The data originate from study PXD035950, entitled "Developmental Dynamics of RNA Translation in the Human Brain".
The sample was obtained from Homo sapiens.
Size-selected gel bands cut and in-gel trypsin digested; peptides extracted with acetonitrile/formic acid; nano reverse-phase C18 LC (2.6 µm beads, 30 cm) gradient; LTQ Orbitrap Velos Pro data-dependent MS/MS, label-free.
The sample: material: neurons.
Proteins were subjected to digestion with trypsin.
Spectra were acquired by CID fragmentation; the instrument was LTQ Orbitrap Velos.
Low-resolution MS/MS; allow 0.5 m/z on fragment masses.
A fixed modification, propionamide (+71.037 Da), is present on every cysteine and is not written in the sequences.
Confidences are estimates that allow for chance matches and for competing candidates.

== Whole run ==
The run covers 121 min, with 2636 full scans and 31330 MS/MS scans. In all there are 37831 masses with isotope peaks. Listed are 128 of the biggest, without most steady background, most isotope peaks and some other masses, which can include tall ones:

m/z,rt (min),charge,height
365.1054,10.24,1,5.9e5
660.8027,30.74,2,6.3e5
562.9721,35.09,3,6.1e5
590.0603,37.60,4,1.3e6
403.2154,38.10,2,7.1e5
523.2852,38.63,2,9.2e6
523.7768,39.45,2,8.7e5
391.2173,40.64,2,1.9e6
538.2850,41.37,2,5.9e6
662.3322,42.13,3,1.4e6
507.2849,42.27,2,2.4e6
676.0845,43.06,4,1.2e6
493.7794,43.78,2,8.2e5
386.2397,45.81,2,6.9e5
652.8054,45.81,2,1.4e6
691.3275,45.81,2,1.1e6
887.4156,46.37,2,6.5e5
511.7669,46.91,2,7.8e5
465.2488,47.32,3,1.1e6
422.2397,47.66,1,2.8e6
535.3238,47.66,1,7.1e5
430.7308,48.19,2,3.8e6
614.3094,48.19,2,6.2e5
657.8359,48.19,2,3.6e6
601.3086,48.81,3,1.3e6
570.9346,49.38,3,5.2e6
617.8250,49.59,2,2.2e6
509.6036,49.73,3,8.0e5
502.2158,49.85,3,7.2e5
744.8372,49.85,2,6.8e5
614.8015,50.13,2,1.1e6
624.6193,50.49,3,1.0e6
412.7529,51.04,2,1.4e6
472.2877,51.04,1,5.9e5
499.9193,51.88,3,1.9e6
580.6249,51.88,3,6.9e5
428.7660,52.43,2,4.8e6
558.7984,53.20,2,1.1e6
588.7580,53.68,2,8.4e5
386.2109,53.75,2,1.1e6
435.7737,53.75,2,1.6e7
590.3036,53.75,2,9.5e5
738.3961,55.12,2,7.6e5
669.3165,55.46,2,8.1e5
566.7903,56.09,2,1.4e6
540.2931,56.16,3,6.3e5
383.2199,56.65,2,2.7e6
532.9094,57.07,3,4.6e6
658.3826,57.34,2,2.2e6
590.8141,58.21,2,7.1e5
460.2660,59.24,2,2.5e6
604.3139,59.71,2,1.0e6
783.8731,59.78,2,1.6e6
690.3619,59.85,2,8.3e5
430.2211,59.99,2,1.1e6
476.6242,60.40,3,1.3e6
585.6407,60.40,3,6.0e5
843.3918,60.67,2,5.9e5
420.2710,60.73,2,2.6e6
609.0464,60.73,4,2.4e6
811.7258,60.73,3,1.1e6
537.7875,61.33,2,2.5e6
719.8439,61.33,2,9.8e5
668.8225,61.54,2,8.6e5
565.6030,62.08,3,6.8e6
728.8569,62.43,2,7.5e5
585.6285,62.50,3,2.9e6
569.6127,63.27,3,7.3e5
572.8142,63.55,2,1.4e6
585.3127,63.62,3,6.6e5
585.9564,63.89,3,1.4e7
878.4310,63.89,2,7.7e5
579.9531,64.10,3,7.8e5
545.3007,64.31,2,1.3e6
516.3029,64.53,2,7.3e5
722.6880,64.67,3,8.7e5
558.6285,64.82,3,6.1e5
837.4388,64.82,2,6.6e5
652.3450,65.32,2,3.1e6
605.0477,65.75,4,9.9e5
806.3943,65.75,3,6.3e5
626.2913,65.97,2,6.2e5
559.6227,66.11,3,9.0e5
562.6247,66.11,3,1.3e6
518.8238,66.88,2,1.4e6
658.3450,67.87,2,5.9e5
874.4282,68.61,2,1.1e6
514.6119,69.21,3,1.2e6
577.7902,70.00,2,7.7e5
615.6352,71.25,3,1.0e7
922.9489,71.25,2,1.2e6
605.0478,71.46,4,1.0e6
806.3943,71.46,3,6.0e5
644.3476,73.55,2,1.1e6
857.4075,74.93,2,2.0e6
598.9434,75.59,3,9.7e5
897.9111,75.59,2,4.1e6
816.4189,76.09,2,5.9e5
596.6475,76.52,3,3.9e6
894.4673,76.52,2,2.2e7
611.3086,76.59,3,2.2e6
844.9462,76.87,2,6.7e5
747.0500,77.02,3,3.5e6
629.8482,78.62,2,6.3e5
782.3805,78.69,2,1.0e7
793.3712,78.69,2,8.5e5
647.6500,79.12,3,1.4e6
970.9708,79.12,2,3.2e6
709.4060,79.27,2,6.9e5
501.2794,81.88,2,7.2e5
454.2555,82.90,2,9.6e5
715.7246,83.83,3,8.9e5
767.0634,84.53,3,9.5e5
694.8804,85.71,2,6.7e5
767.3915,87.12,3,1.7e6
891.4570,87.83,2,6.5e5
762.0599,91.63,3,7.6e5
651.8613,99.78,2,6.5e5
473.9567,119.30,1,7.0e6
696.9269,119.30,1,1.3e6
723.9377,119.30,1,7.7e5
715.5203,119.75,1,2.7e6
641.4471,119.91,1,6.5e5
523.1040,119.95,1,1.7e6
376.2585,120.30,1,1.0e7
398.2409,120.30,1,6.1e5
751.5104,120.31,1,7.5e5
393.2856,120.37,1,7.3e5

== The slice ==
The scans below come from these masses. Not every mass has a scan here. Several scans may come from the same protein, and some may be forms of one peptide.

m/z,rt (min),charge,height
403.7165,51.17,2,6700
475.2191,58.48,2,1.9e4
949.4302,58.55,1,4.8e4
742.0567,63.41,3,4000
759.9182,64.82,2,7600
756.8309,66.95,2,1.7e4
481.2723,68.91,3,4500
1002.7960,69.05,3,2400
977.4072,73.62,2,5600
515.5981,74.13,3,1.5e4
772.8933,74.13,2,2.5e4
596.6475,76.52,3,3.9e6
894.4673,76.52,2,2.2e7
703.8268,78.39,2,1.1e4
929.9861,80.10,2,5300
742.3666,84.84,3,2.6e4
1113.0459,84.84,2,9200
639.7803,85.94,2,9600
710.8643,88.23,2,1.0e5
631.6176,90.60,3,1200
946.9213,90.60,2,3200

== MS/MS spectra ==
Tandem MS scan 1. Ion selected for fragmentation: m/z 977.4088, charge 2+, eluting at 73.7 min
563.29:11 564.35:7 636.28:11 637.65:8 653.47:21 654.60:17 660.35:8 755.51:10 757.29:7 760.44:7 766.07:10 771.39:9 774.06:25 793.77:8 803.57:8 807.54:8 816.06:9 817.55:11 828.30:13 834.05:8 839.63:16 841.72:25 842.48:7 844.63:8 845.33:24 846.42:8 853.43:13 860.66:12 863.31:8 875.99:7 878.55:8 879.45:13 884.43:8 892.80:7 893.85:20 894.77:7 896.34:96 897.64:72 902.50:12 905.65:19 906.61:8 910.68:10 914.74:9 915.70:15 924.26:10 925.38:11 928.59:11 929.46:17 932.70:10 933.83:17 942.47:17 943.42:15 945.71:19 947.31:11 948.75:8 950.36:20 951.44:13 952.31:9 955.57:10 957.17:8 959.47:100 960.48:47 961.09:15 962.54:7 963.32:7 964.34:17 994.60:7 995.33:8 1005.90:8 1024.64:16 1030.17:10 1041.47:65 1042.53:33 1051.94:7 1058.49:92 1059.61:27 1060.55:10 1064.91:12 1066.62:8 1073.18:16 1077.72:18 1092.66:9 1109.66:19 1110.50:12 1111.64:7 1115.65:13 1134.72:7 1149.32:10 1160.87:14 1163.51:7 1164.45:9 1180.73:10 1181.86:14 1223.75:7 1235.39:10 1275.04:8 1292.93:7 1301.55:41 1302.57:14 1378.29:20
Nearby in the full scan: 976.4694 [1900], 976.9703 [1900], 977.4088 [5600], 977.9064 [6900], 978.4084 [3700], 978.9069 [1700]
Top hit: YYDM[+15.9949]NAANVGWNNSTFA
Confidence: likely
Other contenders: none
Source protein: Macrophage migration inhibitory factor (MIF, P14174), if the peptide is right
Ions assigned: 959.47 b8, 896.34 y8, 1058.49 b9, 1041.47 b9-NH3, 960.48 b8 13C, 1301.55 b11, 1042.53 b9-NH3 13C, 1059.61 b9 13C, 845.33 b7, 653.47 y6, 1109.66 y10, 942.47 b8-NH3, 1302.57 b11 13C, 828.30 b7-NH3, 1110.50 y10 13C, 636.28 y6-NH3, 1180.73 y11, 995.33 y9, 846.42 b7 13C, 1163.51 y11-NH3, 757.29 b6-NH3

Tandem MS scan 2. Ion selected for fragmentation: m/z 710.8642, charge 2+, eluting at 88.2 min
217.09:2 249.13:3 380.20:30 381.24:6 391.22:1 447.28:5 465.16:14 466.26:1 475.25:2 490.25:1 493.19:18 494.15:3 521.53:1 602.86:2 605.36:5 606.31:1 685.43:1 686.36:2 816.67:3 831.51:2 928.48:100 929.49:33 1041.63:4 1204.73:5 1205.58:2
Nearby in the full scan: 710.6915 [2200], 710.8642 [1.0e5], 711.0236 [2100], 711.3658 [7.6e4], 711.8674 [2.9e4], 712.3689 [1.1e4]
Top hit: TDYIPLLDVDEK
Confidence: confident
Other contenders: none
Source protein: Microtubule-associated protein 4 (MAP4, P27816)
Ions assigned: 928.48 y8, 929.49 y8 13C, 380.20 b3, 493.19 b4, 465.16 y8 2+ or a4, 381.24 b3 13C, 605.36 y5, 1204.73 y10, 1041.63 y9, 816.67 b7, 494.15 b4 13C, 602.86 y10 2+, 217.09 b2, 1205.58 y10 13C, 831.51 y7, 475.25 b4-H2O, 391.22 y3, 490.25 y4, 685.43 b6-H2O, 606.31 y5 13C

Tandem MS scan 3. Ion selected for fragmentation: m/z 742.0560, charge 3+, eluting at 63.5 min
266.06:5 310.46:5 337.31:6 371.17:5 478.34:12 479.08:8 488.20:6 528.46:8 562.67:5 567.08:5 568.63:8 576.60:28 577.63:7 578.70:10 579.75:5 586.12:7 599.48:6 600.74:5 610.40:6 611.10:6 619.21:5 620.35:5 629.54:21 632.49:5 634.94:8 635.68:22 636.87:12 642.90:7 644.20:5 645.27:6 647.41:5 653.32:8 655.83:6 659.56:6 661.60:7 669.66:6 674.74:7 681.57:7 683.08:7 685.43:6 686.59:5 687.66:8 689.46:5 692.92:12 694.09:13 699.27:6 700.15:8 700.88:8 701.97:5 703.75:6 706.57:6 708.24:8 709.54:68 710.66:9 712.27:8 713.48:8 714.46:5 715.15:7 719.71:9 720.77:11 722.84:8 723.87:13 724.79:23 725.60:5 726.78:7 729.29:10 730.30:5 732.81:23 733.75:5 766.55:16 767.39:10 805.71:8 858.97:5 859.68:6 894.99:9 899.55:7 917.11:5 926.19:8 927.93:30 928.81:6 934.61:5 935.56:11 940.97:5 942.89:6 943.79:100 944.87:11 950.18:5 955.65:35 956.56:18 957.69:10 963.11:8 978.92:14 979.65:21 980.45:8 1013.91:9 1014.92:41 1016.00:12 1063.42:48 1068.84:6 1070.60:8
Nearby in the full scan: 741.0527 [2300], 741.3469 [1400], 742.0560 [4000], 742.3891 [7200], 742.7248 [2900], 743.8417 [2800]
Top hit: AEVAPVKDM[+15.9949]AQLPETEIAPAK
Confidence: unlikely
Other contenders: none
Source protein: Microtubule-associated protein 4 (MAP4, P27816), if the peptide is right
Ions assigned: 955.65 y9 or b18 2+, 927.93 y17 2+, 635.68 b12 2+, 478.34 y9 2+, 578.70 b11 2+, 729.29 y7, 371.17 b4, 730.30 y7 13C

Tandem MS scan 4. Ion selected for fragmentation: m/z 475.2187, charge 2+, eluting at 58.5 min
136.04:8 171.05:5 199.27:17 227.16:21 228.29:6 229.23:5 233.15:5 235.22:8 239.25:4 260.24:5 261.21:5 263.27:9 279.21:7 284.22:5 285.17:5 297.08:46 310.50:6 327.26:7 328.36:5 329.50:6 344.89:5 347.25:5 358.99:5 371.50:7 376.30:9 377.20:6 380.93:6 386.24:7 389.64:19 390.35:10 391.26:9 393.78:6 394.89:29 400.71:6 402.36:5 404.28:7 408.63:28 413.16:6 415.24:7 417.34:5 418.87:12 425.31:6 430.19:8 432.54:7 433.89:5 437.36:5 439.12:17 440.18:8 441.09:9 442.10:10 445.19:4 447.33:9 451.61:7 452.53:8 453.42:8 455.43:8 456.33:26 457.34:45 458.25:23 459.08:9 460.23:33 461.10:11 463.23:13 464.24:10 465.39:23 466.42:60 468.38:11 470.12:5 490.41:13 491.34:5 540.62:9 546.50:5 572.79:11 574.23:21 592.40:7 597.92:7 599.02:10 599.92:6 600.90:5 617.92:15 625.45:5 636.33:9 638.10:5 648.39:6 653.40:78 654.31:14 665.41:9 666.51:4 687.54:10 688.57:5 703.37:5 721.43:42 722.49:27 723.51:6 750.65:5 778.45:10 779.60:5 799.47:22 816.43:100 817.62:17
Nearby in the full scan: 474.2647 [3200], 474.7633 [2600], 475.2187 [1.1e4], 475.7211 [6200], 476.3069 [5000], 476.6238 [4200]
Top hit: VYINYYD
Confidence: confident
Other contenders: none
Source protein: Macrophage migration inhibitory factor (MIF, P14174)
Ions assigned: 816.43 b6, 653.40 b5, 466.42 prec-H2O 2+, 297.08 y2, 460.23 y3, 799.47 b6-NH3, 574.23 y4, 817.62 b6 13C, 654.31 b5 13C, 490.41 b4, 461.10 y3 13C, 376.30 b3, 636.33 b5-NH3, 263.27 b2, 136.04 immonium Y, 235.22 a2, 491.34 b4 13C

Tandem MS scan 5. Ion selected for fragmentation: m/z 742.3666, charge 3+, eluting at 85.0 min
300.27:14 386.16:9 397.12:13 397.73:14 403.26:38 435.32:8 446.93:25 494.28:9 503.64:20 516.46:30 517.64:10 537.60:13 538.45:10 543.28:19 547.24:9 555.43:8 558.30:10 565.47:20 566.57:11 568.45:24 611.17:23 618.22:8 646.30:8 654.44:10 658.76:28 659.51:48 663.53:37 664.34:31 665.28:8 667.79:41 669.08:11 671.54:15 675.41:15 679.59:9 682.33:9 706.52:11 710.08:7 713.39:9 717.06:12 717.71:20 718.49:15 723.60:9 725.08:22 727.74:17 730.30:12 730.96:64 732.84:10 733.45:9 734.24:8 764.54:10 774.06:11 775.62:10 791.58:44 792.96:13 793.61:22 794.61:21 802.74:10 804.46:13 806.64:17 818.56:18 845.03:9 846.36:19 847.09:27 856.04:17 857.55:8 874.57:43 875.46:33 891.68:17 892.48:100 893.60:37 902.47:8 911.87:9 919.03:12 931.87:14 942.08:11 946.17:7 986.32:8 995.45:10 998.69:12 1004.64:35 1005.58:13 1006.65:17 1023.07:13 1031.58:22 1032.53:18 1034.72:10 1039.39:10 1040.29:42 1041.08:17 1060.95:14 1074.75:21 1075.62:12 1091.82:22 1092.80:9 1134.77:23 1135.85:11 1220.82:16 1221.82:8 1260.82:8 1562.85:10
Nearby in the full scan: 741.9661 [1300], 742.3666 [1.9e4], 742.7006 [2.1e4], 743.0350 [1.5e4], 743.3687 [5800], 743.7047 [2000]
Top hit: DNSM[+15.9949]TLLQATLDIVETETSK
Confidence: probable
Other contenders: none
Source protein: 24-hydroxycholesterol 7-alpha-hydroxylase (CYP39A1, Q9NYL5)
Ions assigned: 791.58 b7, 1040.29 b19 2+, 1004.64 y9-NH3, 1134.77 y10, 1091.82 b10, 793.61 y7, 565.47 y5 or b5, 300.27 b3-NH3, 1005.58 y9-NH3 13C, 998.69 y18 2+, 717.06 b13 2+, 1135.85 y10 13C, 1092.80 b10 13C, 618.22 y11 2+

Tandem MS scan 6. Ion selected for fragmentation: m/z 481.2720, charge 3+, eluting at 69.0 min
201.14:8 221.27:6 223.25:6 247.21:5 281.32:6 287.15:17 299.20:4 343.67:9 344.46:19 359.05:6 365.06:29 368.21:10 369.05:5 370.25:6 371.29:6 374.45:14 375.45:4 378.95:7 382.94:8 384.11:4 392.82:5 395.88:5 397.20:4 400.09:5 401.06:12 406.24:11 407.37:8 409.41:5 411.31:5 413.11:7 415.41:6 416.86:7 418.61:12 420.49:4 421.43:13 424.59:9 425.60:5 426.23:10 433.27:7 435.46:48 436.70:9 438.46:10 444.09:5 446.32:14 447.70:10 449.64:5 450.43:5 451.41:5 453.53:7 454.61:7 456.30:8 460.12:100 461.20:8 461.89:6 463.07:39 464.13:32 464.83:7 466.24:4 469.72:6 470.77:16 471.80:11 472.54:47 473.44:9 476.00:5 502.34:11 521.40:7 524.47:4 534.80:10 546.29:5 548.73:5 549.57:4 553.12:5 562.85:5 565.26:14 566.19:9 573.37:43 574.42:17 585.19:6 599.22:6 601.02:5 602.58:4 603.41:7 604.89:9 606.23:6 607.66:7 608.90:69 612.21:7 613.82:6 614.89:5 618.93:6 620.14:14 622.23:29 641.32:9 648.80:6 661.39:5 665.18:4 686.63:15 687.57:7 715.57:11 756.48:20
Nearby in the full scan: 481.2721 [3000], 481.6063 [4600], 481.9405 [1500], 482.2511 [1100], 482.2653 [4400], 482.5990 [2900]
Top hit: GKNIEDVIAQGIGK
Confidence: confident
Other contenders: none
Source protein: Large ribosomal subunit protein P2 (RPLP2, P05387)
Ions assigned: 435.46 b8 2+, 573.37 y6, 756.48 b7, 574.42 y6 13C, 470.77 b9 2+, 686.63 y7, 620.14 b12 2+ or y12-H2O 2+, 374.45 y4, 502.34 y5, 534.80 b10 2+, 687.57 y7 13C, 375.45 y4 13C

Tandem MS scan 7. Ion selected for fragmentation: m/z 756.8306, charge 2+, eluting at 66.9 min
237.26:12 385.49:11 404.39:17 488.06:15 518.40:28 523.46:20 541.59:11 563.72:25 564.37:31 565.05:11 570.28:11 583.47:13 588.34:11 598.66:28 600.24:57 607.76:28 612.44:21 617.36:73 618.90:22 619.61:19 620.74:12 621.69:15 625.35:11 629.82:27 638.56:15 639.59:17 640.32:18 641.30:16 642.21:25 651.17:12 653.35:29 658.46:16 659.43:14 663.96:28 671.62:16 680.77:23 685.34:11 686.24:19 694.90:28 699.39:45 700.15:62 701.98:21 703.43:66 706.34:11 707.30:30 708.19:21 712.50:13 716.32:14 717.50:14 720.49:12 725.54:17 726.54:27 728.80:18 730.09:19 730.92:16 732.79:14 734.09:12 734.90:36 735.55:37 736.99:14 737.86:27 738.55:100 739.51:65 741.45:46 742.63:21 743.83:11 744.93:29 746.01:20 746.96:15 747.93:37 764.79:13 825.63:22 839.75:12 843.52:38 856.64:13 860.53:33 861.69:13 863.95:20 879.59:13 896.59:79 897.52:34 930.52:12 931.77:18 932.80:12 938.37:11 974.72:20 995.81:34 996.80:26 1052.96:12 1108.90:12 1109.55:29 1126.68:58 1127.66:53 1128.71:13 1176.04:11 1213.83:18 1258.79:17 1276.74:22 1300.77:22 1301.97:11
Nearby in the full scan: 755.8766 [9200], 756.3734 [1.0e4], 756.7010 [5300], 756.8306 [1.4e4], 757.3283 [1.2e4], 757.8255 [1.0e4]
Top hit: M[+15.9949]NAANVGWNNSTFA
Confidence: confident
Other contenders: none
Source protein: Macrophage migration inhibitory factor (MIF, P14174)
Ions assigned: 896.59 y8, 617.36 b6, 600.24 b6-NH3, 747.93 prec-H2O 2+, 897.52 y8 13C, 995.81 y9, 860.53 b8, 1109.55 y10, 653.35 y6, 518.40 b5, 996.80 y9 13C, 1276.74 b12, 974.72 b9, 404.39 b4, 861.69 b8 13C, 237.26 y2

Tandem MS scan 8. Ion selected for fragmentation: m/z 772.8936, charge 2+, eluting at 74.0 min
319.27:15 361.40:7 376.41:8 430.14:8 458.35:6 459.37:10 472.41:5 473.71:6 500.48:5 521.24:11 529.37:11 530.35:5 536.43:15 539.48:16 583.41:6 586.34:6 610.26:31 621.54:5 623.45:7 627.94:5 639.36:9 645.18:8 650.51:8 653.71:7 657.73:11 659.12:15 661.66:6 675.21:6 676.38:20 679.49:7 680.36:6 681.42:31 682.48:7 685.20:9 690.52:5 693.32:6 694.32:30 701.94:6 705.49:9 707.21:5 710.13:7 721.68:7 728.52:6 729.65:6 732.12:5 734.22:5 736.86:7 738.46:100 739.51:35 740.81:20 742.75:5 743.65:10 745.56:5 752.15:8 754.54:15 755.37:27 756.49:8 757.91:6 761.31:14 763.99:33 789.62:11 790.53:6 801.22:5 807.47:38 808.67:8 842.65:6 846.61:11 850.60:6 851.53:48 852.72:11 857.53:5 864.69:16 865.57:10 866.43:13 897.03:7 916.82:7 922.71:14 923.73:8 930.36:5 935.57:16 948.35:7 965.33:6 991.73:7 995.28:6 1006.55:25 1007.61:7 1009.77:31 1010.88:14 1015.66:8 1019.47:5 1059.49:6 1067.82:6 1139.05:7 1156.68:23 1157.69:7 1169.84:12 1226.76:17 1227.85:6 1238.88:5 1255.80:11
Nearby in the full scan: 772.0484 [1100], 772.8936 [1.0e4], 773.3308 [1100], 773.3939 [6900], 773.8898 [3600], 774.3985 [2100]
Top hit: AAM[+15.9949]VFSALGAAYGTAK
Confidence: confident
Other contenders: none
Source protein: V-type proton ATPase 16 kDa proteolipid subunit c (ATP6V0C, P27449)
Ions assigned: 738.46 y8, 851.53 y9, 807.47 b8, 739.51 y8 13C, 763.99 prec-H2O 2+, 681.42 y7, 610.26 y6, 1009.77 y11, 694.32 b7, 1006.55 b11, 1156.68 y12, 676.38 b7-H2O, 1226.76 b13, 935.57 b10, 864.69 b9, 539.48 y5, 536.43 b5, 319.27 y3, 1010.88 y11 13C, 922.71 y10, 1169.84 b12, 789.62 b8-H2O, 852.72 y9 13C, 1255.80 y13, 846.61 b9-H2O, 865.57 b9 13C, 376.41 y4, 923.73 y10 13C, 808.67 b8 13C, 682.48 y7 13C, 623.45 b6, 1157.69 y12 13C, 1007.61 b11 13C, 1227.85 b13 13C, 790.53 b8-H2O 13C

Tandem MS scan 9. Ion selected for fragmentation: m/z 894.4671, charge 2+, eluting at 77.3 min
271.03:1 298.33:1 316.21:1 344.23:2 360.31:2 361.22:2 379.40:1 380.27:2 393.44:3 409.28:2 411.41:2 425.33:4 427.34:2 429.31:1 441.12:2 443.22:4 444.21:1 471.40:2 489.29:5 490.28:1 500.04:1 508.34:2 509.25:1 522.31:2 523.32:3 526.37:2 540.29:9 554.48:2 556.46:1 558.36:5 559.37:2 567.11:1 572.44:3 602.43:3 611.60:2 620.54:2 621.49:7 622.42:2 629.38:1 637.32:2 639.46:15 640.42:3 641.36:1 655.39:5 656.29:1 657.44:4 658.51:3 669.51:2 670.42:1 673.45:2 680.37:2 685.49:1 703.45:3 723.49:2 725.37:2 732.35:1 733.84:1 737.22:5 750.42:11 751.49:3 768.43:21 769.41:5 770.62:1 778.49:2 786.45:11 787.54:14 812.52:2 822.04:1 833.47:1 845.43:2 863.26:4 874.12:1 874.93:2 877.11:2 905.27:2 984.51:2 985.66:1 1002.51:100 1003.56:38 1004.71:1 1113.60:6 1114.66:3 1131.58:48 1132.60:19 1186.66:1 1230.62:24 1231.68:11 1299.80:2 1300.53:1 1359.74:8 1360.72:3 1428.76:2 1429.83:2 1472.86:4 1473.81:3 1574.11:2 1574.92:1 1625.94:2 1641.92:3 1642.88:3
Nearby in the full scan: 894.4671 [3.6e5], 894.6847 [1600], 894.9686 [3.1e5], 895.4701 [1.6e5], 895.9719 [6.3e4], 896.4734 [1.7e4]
Top hit: TITLEVEPSDTIENVK
Confidence: confident
Other contenders: none
Source protein: Ubiquitin-ribosomal protein eL40 fusion protein (UBA52, P62987) (or a close relative)
Ions assigned: 1002.51 y9, 1131.58 y10, 1003.56 y9 13C, 1230.62 y11, 768.43 b7-H2O, 1132.60 y10 13C, 639.46 b6-H2O, 787.54 y14 2+, 1231.68 y11 13C, 786.45 b7, 540.29 b5-H2O, 1359.74 y12, 1113.60 y10-H2O, 558.36 b5, 489.29 y4, 1472.86 y13, 657.44 b6, 703.45 y6, 1641.92 b15, 602.43 y5, 1360.72 y12 13C, 1114.66 y10-H2O 13C, 1473.81 y13 13C, 1642.88 b15 13C, 1428.76 b13, 680.37 y12 2+, 559.37 b5 13C, 984.51 y9-H2O, 1429.83 b13 13C, 490.28 y4 13C, 985.66 y9-H2O 13C

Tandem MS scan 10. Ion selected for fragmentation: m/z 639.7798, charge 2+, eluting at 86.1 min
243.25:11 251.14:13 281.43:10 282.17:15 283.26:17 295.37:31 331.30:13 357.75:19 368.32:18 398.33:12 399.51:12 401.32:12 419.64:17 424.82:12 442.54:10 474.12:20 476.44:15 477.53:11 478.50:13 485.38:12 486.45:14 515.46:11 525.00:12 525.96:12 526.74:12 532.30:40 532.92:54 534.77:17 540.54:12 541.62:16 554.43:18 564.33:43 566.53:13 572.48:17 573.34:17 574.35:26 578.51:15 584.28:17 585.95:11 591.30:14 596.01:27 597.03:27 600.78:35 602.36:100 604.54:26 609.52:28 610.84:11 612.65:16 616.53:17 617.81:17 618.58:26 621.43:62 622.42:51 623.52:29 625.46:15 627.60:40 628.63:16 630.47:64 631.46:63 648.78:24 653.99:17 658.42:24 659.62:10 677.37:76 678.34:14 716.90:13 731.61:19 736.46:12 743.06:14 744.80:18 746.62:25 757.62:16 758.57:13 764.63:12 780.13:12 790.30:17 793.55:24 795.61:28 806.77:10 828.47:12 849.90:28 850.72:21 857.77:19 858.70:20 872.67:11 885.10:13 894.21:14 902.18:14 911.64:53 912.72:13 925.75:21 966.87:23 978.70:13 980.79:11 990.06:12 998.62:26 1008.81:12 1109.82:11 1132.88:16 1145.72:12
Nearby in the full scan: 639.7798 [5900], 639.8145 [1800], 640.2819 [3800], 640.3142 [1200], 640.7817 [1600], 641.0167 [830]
Top hit: VATEFESFSFD
Confidence: confident
Other contenders: none
Source protein: Caspase-3 (CASP3, P42574)
Ions assigned: 602.36 y5, 677.37 b6, 630.47 prec-H2O 2+, 911.64 b8, 998.62 b9, 368.32 y3, 678.34 b6 13C, 912.72 b8 13C, 1145.72 b10, 401.32 b4, 515.46 y4

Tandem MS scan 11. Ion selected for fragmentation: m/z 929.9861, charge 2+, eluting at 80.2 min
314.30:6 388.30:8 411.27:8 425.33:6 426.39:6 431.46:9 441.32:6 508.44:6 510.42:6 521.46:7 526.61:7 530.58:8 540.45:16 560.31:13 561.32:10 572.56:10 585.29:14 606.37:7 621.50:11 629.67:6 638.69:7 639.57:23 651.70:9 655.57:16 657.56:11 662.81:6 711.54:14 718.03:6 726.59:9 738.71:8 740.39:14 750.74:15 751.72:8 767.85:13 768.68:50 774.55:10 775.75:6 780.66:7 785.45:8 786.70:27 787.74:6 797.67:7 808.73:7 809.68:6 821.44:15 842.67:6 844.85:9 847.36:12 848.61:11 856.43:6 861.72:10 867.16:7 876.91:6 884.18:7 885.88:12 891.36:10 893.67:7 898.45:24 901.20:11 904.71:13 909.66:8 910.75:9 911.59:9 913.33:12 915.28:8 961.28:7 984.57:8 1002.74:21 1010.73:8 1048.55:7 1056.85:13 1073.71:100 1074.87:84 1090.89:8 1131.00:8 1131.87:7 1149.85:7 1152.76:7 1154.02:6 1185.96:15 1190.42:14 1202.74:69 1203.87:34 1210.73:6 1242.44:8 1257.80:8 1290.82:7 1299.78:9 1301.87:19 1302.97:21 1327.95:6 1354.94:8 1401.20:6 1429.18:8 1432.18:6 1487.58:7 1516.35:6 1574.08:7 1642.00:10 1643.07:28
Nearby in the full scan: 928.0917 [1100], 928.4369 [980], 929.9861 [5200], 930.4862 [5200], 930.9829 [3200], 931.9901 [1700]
Against scan 9, this peptide measures about 71.04 Da heavier. The peaks in common include scan 9's b6, b7 and b15. Shifted by that mass: that scan's y4 to 560.31 (y5 here), y6 to 774.55 (y7 here), y9 to 1073.71 (y10 here), y10 to 1202.74 (y11 here), y11 to 1301.87 (y12 here).
Top hit: TITLEVEPSDTIENVKA
Confidence: confident
Other contenders: none
Source protein: Ubiquitin-ribosomal protein eL40 fusion protein (UBA52, P62987) (or a close relative)
Ions assigned: 1073.71 y10, 1074.87 y10 13C, 1202.74 y11, 768.68 b7-H2O, 1203.87 y11 13C, 786.70 b7, 639.57 b6-H2O, 1301.87 y12, 655.57 y6-H2O, 540.45 b5-H2O, 560.31 y5, 657.56 b6, 1642.00 b15, 774.55 y7, 651.70 y12 2+, 1299.78 b12, 431.46 y4, 411.27 b4-H2O, 530.58 a5, 787.74 b7 13C, 629.67 a6

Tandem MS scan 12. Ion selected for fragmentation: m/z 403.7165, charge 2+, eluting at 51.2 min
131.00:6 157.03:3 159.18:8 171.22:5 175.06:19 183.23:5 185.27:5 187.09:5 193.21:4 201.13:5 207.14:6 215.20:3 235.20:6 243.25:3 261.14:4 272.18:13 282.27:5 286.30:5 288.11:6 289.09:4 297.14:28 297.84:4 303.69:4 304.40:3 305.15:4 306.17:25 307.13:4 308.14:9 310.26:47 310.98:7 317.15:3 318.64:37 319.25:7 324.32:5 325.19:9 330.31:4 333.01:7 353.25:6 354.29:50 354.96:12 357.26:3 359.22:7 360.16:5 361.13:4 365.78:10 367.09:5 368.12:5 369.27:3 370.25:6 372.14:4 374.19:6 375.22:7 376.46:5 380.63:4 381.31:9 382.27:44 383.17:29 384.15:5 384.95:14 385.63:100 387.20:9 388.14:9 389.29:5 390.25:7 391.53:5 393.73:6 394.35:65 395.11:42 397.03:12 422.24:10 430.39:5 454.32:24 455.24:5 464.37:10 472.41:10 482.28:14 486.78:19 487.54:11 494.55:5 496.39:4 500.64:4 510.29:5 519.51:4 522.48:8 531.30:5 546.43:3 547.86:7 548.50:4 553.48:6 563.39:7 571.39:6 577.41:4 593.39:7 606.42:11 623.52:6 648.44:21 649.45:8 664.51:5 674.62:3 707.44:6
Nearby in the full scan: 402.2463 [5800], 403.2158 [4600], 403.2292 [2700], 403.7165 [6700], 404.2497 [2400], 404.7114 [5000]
Top hit: SLSPKSTS
Confidence: unlikely
Other contenders: ASILDMR isolated at M+1 [unlikely]
More than one peptide fits the precursor and some of the fragments.
Source protein: Dematin (DMTN, Q08495), if the peptide is right
Ions assigned, assuming the first: 394.35 prec-H2O 2+, 606.42 y6, 422.24 y4, 207.14 y2, 201.13 b2, 183.23 b2-H2O

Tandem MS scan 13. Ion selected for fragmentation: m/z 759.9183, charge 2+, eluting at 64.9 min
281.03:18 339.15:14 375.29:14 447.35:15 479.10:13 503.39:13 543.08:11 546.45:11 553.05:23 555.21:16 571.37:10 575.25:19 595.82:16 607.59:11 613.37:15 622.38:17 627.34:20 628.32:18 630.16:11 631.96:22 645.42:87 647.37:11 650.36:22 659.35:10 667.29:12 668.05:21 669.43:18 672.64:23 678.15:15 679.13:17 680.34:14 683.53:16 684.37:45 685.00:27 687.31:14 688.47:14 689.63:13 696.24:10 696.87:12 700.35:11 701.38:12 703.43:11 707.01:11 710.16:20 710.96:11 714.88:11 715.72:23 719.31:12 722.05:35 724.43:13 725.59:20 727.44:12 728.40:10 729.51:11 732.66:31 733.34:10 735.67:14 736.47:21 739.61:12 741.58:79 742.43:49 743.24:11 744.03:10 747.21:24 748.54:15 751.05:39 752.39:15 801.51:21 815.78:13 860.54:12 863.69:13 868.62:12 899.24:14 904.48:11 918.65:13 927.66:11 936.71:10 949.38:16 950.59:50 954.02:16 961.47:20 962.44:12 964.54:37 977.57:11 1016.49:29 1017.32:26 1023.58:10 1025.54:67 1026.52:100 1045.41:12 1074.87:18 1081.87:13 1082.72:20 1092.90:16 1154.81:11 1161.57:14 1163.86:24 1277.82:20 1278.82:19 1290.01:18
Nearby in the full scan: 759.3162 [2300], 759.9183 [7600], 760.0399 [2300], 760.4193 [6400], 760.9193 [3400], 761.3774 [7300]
Top hit: IQNAQYLLQNSVK
Confidence: probable
Other contenders: none
Source protein: Heterogeneous nuclear ribonucleoprotein K (HNRNPK, P61978)
Ions assigned: 751.05 prec-H2O 2+, 964.54 y8, 801.51 y7, 1277.82 y11, 1278.82 y11 13C, 575.25 y5, 555.21 b5, 447.35 y4, 688.47 y6, 339.15 b3-NH3, 701.38 b6-NH3, 700.35 b6-H2O

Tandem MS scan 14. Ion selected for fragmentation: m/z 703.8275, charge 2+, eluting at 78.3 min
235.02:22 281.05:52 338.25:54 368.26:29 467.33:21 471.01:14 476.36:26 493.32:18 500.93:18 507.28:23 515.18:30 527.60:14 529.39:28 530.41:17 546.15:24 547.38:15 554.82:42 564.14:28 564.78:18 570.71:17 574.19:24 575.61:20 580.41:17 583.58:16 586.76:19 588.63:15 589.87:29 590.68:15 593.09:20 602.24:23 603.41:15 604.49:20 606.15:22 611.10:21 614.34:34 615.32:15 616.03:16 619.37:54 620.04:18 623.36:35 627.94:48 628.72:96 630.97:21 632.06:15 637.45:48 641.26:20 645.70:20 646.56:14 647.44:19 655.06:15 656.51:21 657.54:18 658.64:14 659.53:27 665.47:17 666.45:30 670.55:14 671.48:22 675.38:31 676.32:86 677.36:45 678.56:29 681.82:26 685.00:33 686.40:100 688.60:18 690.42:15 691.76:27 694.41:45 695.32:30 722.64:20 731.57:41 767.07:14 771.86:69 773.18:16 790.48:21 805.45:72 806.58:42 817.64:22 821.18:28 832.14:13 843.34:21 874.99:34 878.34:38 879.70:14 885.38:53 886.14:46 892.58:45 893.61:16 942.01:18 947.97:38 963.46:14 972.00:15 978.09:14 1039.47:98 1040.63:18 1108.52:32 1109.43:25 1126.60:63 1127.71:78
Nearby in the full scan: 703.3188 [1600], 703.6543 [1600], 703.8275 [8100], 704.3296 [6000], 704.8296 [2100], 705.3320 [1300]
Against scan 10, the neutral mass is about 128.10 Da heavier. Shared peaks include that scan's y3, y4 and y5. Shifted by that mass: that scan's b4 to 529.39 (b5 here), b6 to 805.45 (b7 here), b8 to 1039.47 (b9 here), b9 to 1126.60 (b10 here).
Top hit: KVATEFESFSFD
Confidence: confident
Other contenders: none
Source protein: Caspase-3 (CASP3, P42574)
Ions assigned: 1039.47 b9, 676.32 b6, 805.45 b7, 1126.60 b10, 281.05 y2, 892.58 b8, 677.36 b6 13C, 806.58 b7 13C, 731.57 y6, 878.34 y7, 1108.52 y9, 515.18 y4, 368.26 y3, 529.39 b5, 1109.43 y9 13C, 602.24 y5, 1040.63 b9 13C, 893.61 b8 13C

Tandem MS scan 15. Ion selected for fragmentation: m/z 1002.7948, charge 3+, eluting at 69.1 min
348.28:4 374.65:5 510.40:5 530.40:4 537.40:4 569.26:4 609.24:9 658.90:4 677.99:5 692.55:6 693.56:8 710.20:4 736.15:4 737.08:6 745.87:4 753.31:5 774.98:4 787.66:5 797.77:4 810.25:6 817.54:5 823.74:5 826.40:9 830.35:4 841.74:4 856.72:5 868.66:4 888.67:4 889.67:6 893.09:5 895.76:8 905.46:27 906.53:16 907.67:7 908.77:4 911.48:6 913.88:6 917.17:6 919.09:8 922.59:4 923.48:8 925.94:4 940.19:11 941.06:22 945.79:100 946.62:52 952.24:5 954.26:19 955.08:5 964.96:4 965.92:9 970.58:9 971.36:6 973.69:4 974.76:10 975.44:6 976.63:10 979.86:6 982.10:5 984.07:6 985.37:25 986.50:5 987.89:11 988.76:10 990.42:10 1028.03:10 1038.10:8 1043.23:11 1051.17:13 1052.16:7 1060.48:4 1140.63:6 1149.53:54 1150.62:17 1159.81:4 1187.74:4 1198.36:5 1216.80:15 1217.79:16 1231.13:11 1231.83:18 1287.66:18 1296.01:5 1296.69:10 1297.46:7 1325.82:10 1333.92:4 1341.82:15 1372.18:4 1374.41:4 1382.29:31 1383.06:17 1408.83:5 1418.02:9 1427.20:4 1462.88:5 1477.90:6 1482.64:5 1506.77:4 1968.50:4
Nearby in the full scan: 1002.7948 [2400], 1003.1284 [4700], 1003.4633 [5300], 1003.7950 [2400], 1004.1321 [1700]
Top hit: ATPYNYPVPVRDDGNMPDVPSHPQDPQ
Confidence: probable
Other contenders: none
Source protein: NADH dehydrogenase [ubiquinone] 1 alpha subcomplex subunit 3 (NDUFA3, O95167)
Ions assigned: 945.79 y25 3+, 1149.53 y21 2+, 1382.29 b25 2+, 905.46 y8, 954.26 b26 3+, 1287.66 y23 2+, 1216.80 y11, 1051.17 y19 2+, 1418.02 y25 2+, 609.24 y11 2+, 895.76 b16 2+, 817.54 y15 2+

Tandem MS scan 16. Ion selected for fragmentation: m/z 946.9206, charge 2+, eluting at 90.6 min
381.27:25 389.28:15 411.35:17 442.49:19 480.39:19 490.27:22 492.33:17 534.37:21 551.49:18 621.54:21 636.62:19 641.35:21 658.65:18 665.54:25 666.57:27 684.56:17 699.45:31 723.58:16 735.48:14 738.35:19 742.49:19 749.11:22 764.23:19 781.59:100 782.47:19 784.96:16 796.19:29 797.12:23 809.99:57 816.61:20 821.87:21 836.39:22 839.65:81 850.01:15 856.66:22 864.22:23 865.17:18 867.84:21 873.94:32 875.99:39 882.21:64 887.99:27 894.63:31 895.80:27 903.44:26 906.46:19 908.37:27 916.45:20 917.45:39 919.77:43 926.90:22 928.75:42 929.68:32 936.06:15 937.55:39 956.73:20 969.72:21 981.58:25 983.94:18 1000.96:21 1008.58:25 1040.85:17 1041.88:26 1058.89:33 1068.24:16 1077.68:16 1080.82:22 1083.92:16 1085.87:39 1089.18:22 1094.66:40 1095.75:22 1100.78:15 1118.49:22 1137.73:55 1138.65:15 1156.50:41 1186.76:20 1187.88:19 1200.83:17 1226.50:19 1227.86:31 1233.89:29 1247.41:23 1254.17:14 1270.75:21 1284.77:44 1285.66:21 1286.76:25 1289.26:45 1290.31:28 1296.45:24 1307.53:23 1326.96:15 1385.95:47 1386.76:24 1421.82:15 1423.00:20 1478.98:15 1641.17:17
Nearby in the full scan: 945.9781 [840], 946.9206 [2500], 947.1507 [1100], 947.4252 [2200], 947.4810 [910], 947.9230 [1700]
Top hit: GFGFVTFENIDDAKDAM[+15.9949]
Confidence: confident
Other contenders: none
Source protein: Cold-inducible RNA-binding protein (CIRBP, Q14011)
Ions assigned: 781.59 y7, 1137.73 y10, 1385.95 y12, 1284.77 y11, 937.55 prec-H2O 2+, 894.63 y8, 1227.86 b11, 666.57 y6, 1008.58 y9, 981.58 b9-H2O, 1386.76 y12 13C, 1285.66 y11 13C, 816.61 y14 2+, 480.39 y4, 782.47 y7 13C, 551.49 y5, 1138.65 y10 13C

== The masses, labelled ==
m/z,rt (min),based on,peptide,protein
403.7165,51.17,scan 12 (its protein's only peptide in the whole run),SLSPKSTS (only a guess),"DMTN, if the peptide is right (rests on one peptide)"
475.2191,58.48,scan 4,VYINYYD,MIF
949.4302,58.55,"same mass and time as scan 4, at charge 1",VYINYYD,MIF
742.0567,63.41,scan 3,AEVAPVKDM[+15.9949]AQLPETEIAPAK (only a guess),"MAP4, if the peptide is right"
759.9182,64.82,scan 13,IQNAQYLLQNSVK,HNRNPK
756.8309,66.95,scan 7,M[+15.9949]NAANVGWNNSTFA,MIF
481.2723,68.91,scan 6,GKNIEDVIAQGIGK,RPLP2
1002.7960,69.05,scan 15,ATPYNYPVPVRDDGNMPDVPSHPQDPQ,NDUFA3
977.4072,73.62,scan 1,YYDM[+15.9949]NAANVGWNNSTFA (uncertain),"MIF, if the peptide is right"
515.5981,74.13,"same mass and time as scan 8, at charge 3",AAM[+15.9949]VFSALGAAYGTAK,ATP6V0C
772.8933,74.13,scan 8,AAM[+15.9949]VFSALGAAYGTAK,ATP6V0C
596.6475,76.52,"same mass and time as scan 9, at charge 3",TITLEVEPSDTIENVK,UBA52 (or a close relative)
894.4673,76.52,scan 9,TITLEVEPSDTIENVK,UBA52 (or a close relative)
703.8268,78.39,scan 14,KVATEFESFSFD,CASP3
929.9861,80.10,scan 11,TITLEVEPSDTIENVKA,UBA52 (or a close relative)
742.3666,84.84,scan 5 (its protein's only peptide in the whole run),DNSM[+15.9949]TLLQATLDIVETETSK,CYP39A1 (rests on one peptide)
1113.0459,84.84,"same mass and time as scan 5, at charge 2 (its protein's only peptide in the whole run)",DNSM[+15.9949]TLLQATLDIVETETSK,CYP39A1 (rests on one peptide)
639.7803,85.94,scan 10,VATEFESFSFD,CASP3
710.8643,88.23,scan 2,TDYIPLLDVDEK,MAP4
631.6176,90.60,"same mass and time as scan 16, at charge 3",GFGFVTFENIDDAKDAM[+15.9949],CIRBP
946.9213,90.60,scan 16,GFGFVTFENIDDAKDAM[+15.9949],CIRBP

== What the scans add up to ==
- Scans 4 and 7: 2 peptides of Macrophage migration inhibitory factor (MIF, P14174). These scans cover residues 95-115 of its 115 residues. Scan 1 may belong here too.
- Scans 9 and 11: 2 peptides of Ubiquitin-ribosomal protein eL40 fusion protein (UBA52, P62987). These scans cover residues 12-28 of its 128 residues. Each could also come from a close relative.
- Scans 10 and 14: 2 peptides of Caspase-3 (CASP3, P42574). These scans cover residues 242-253 of its 277 residues.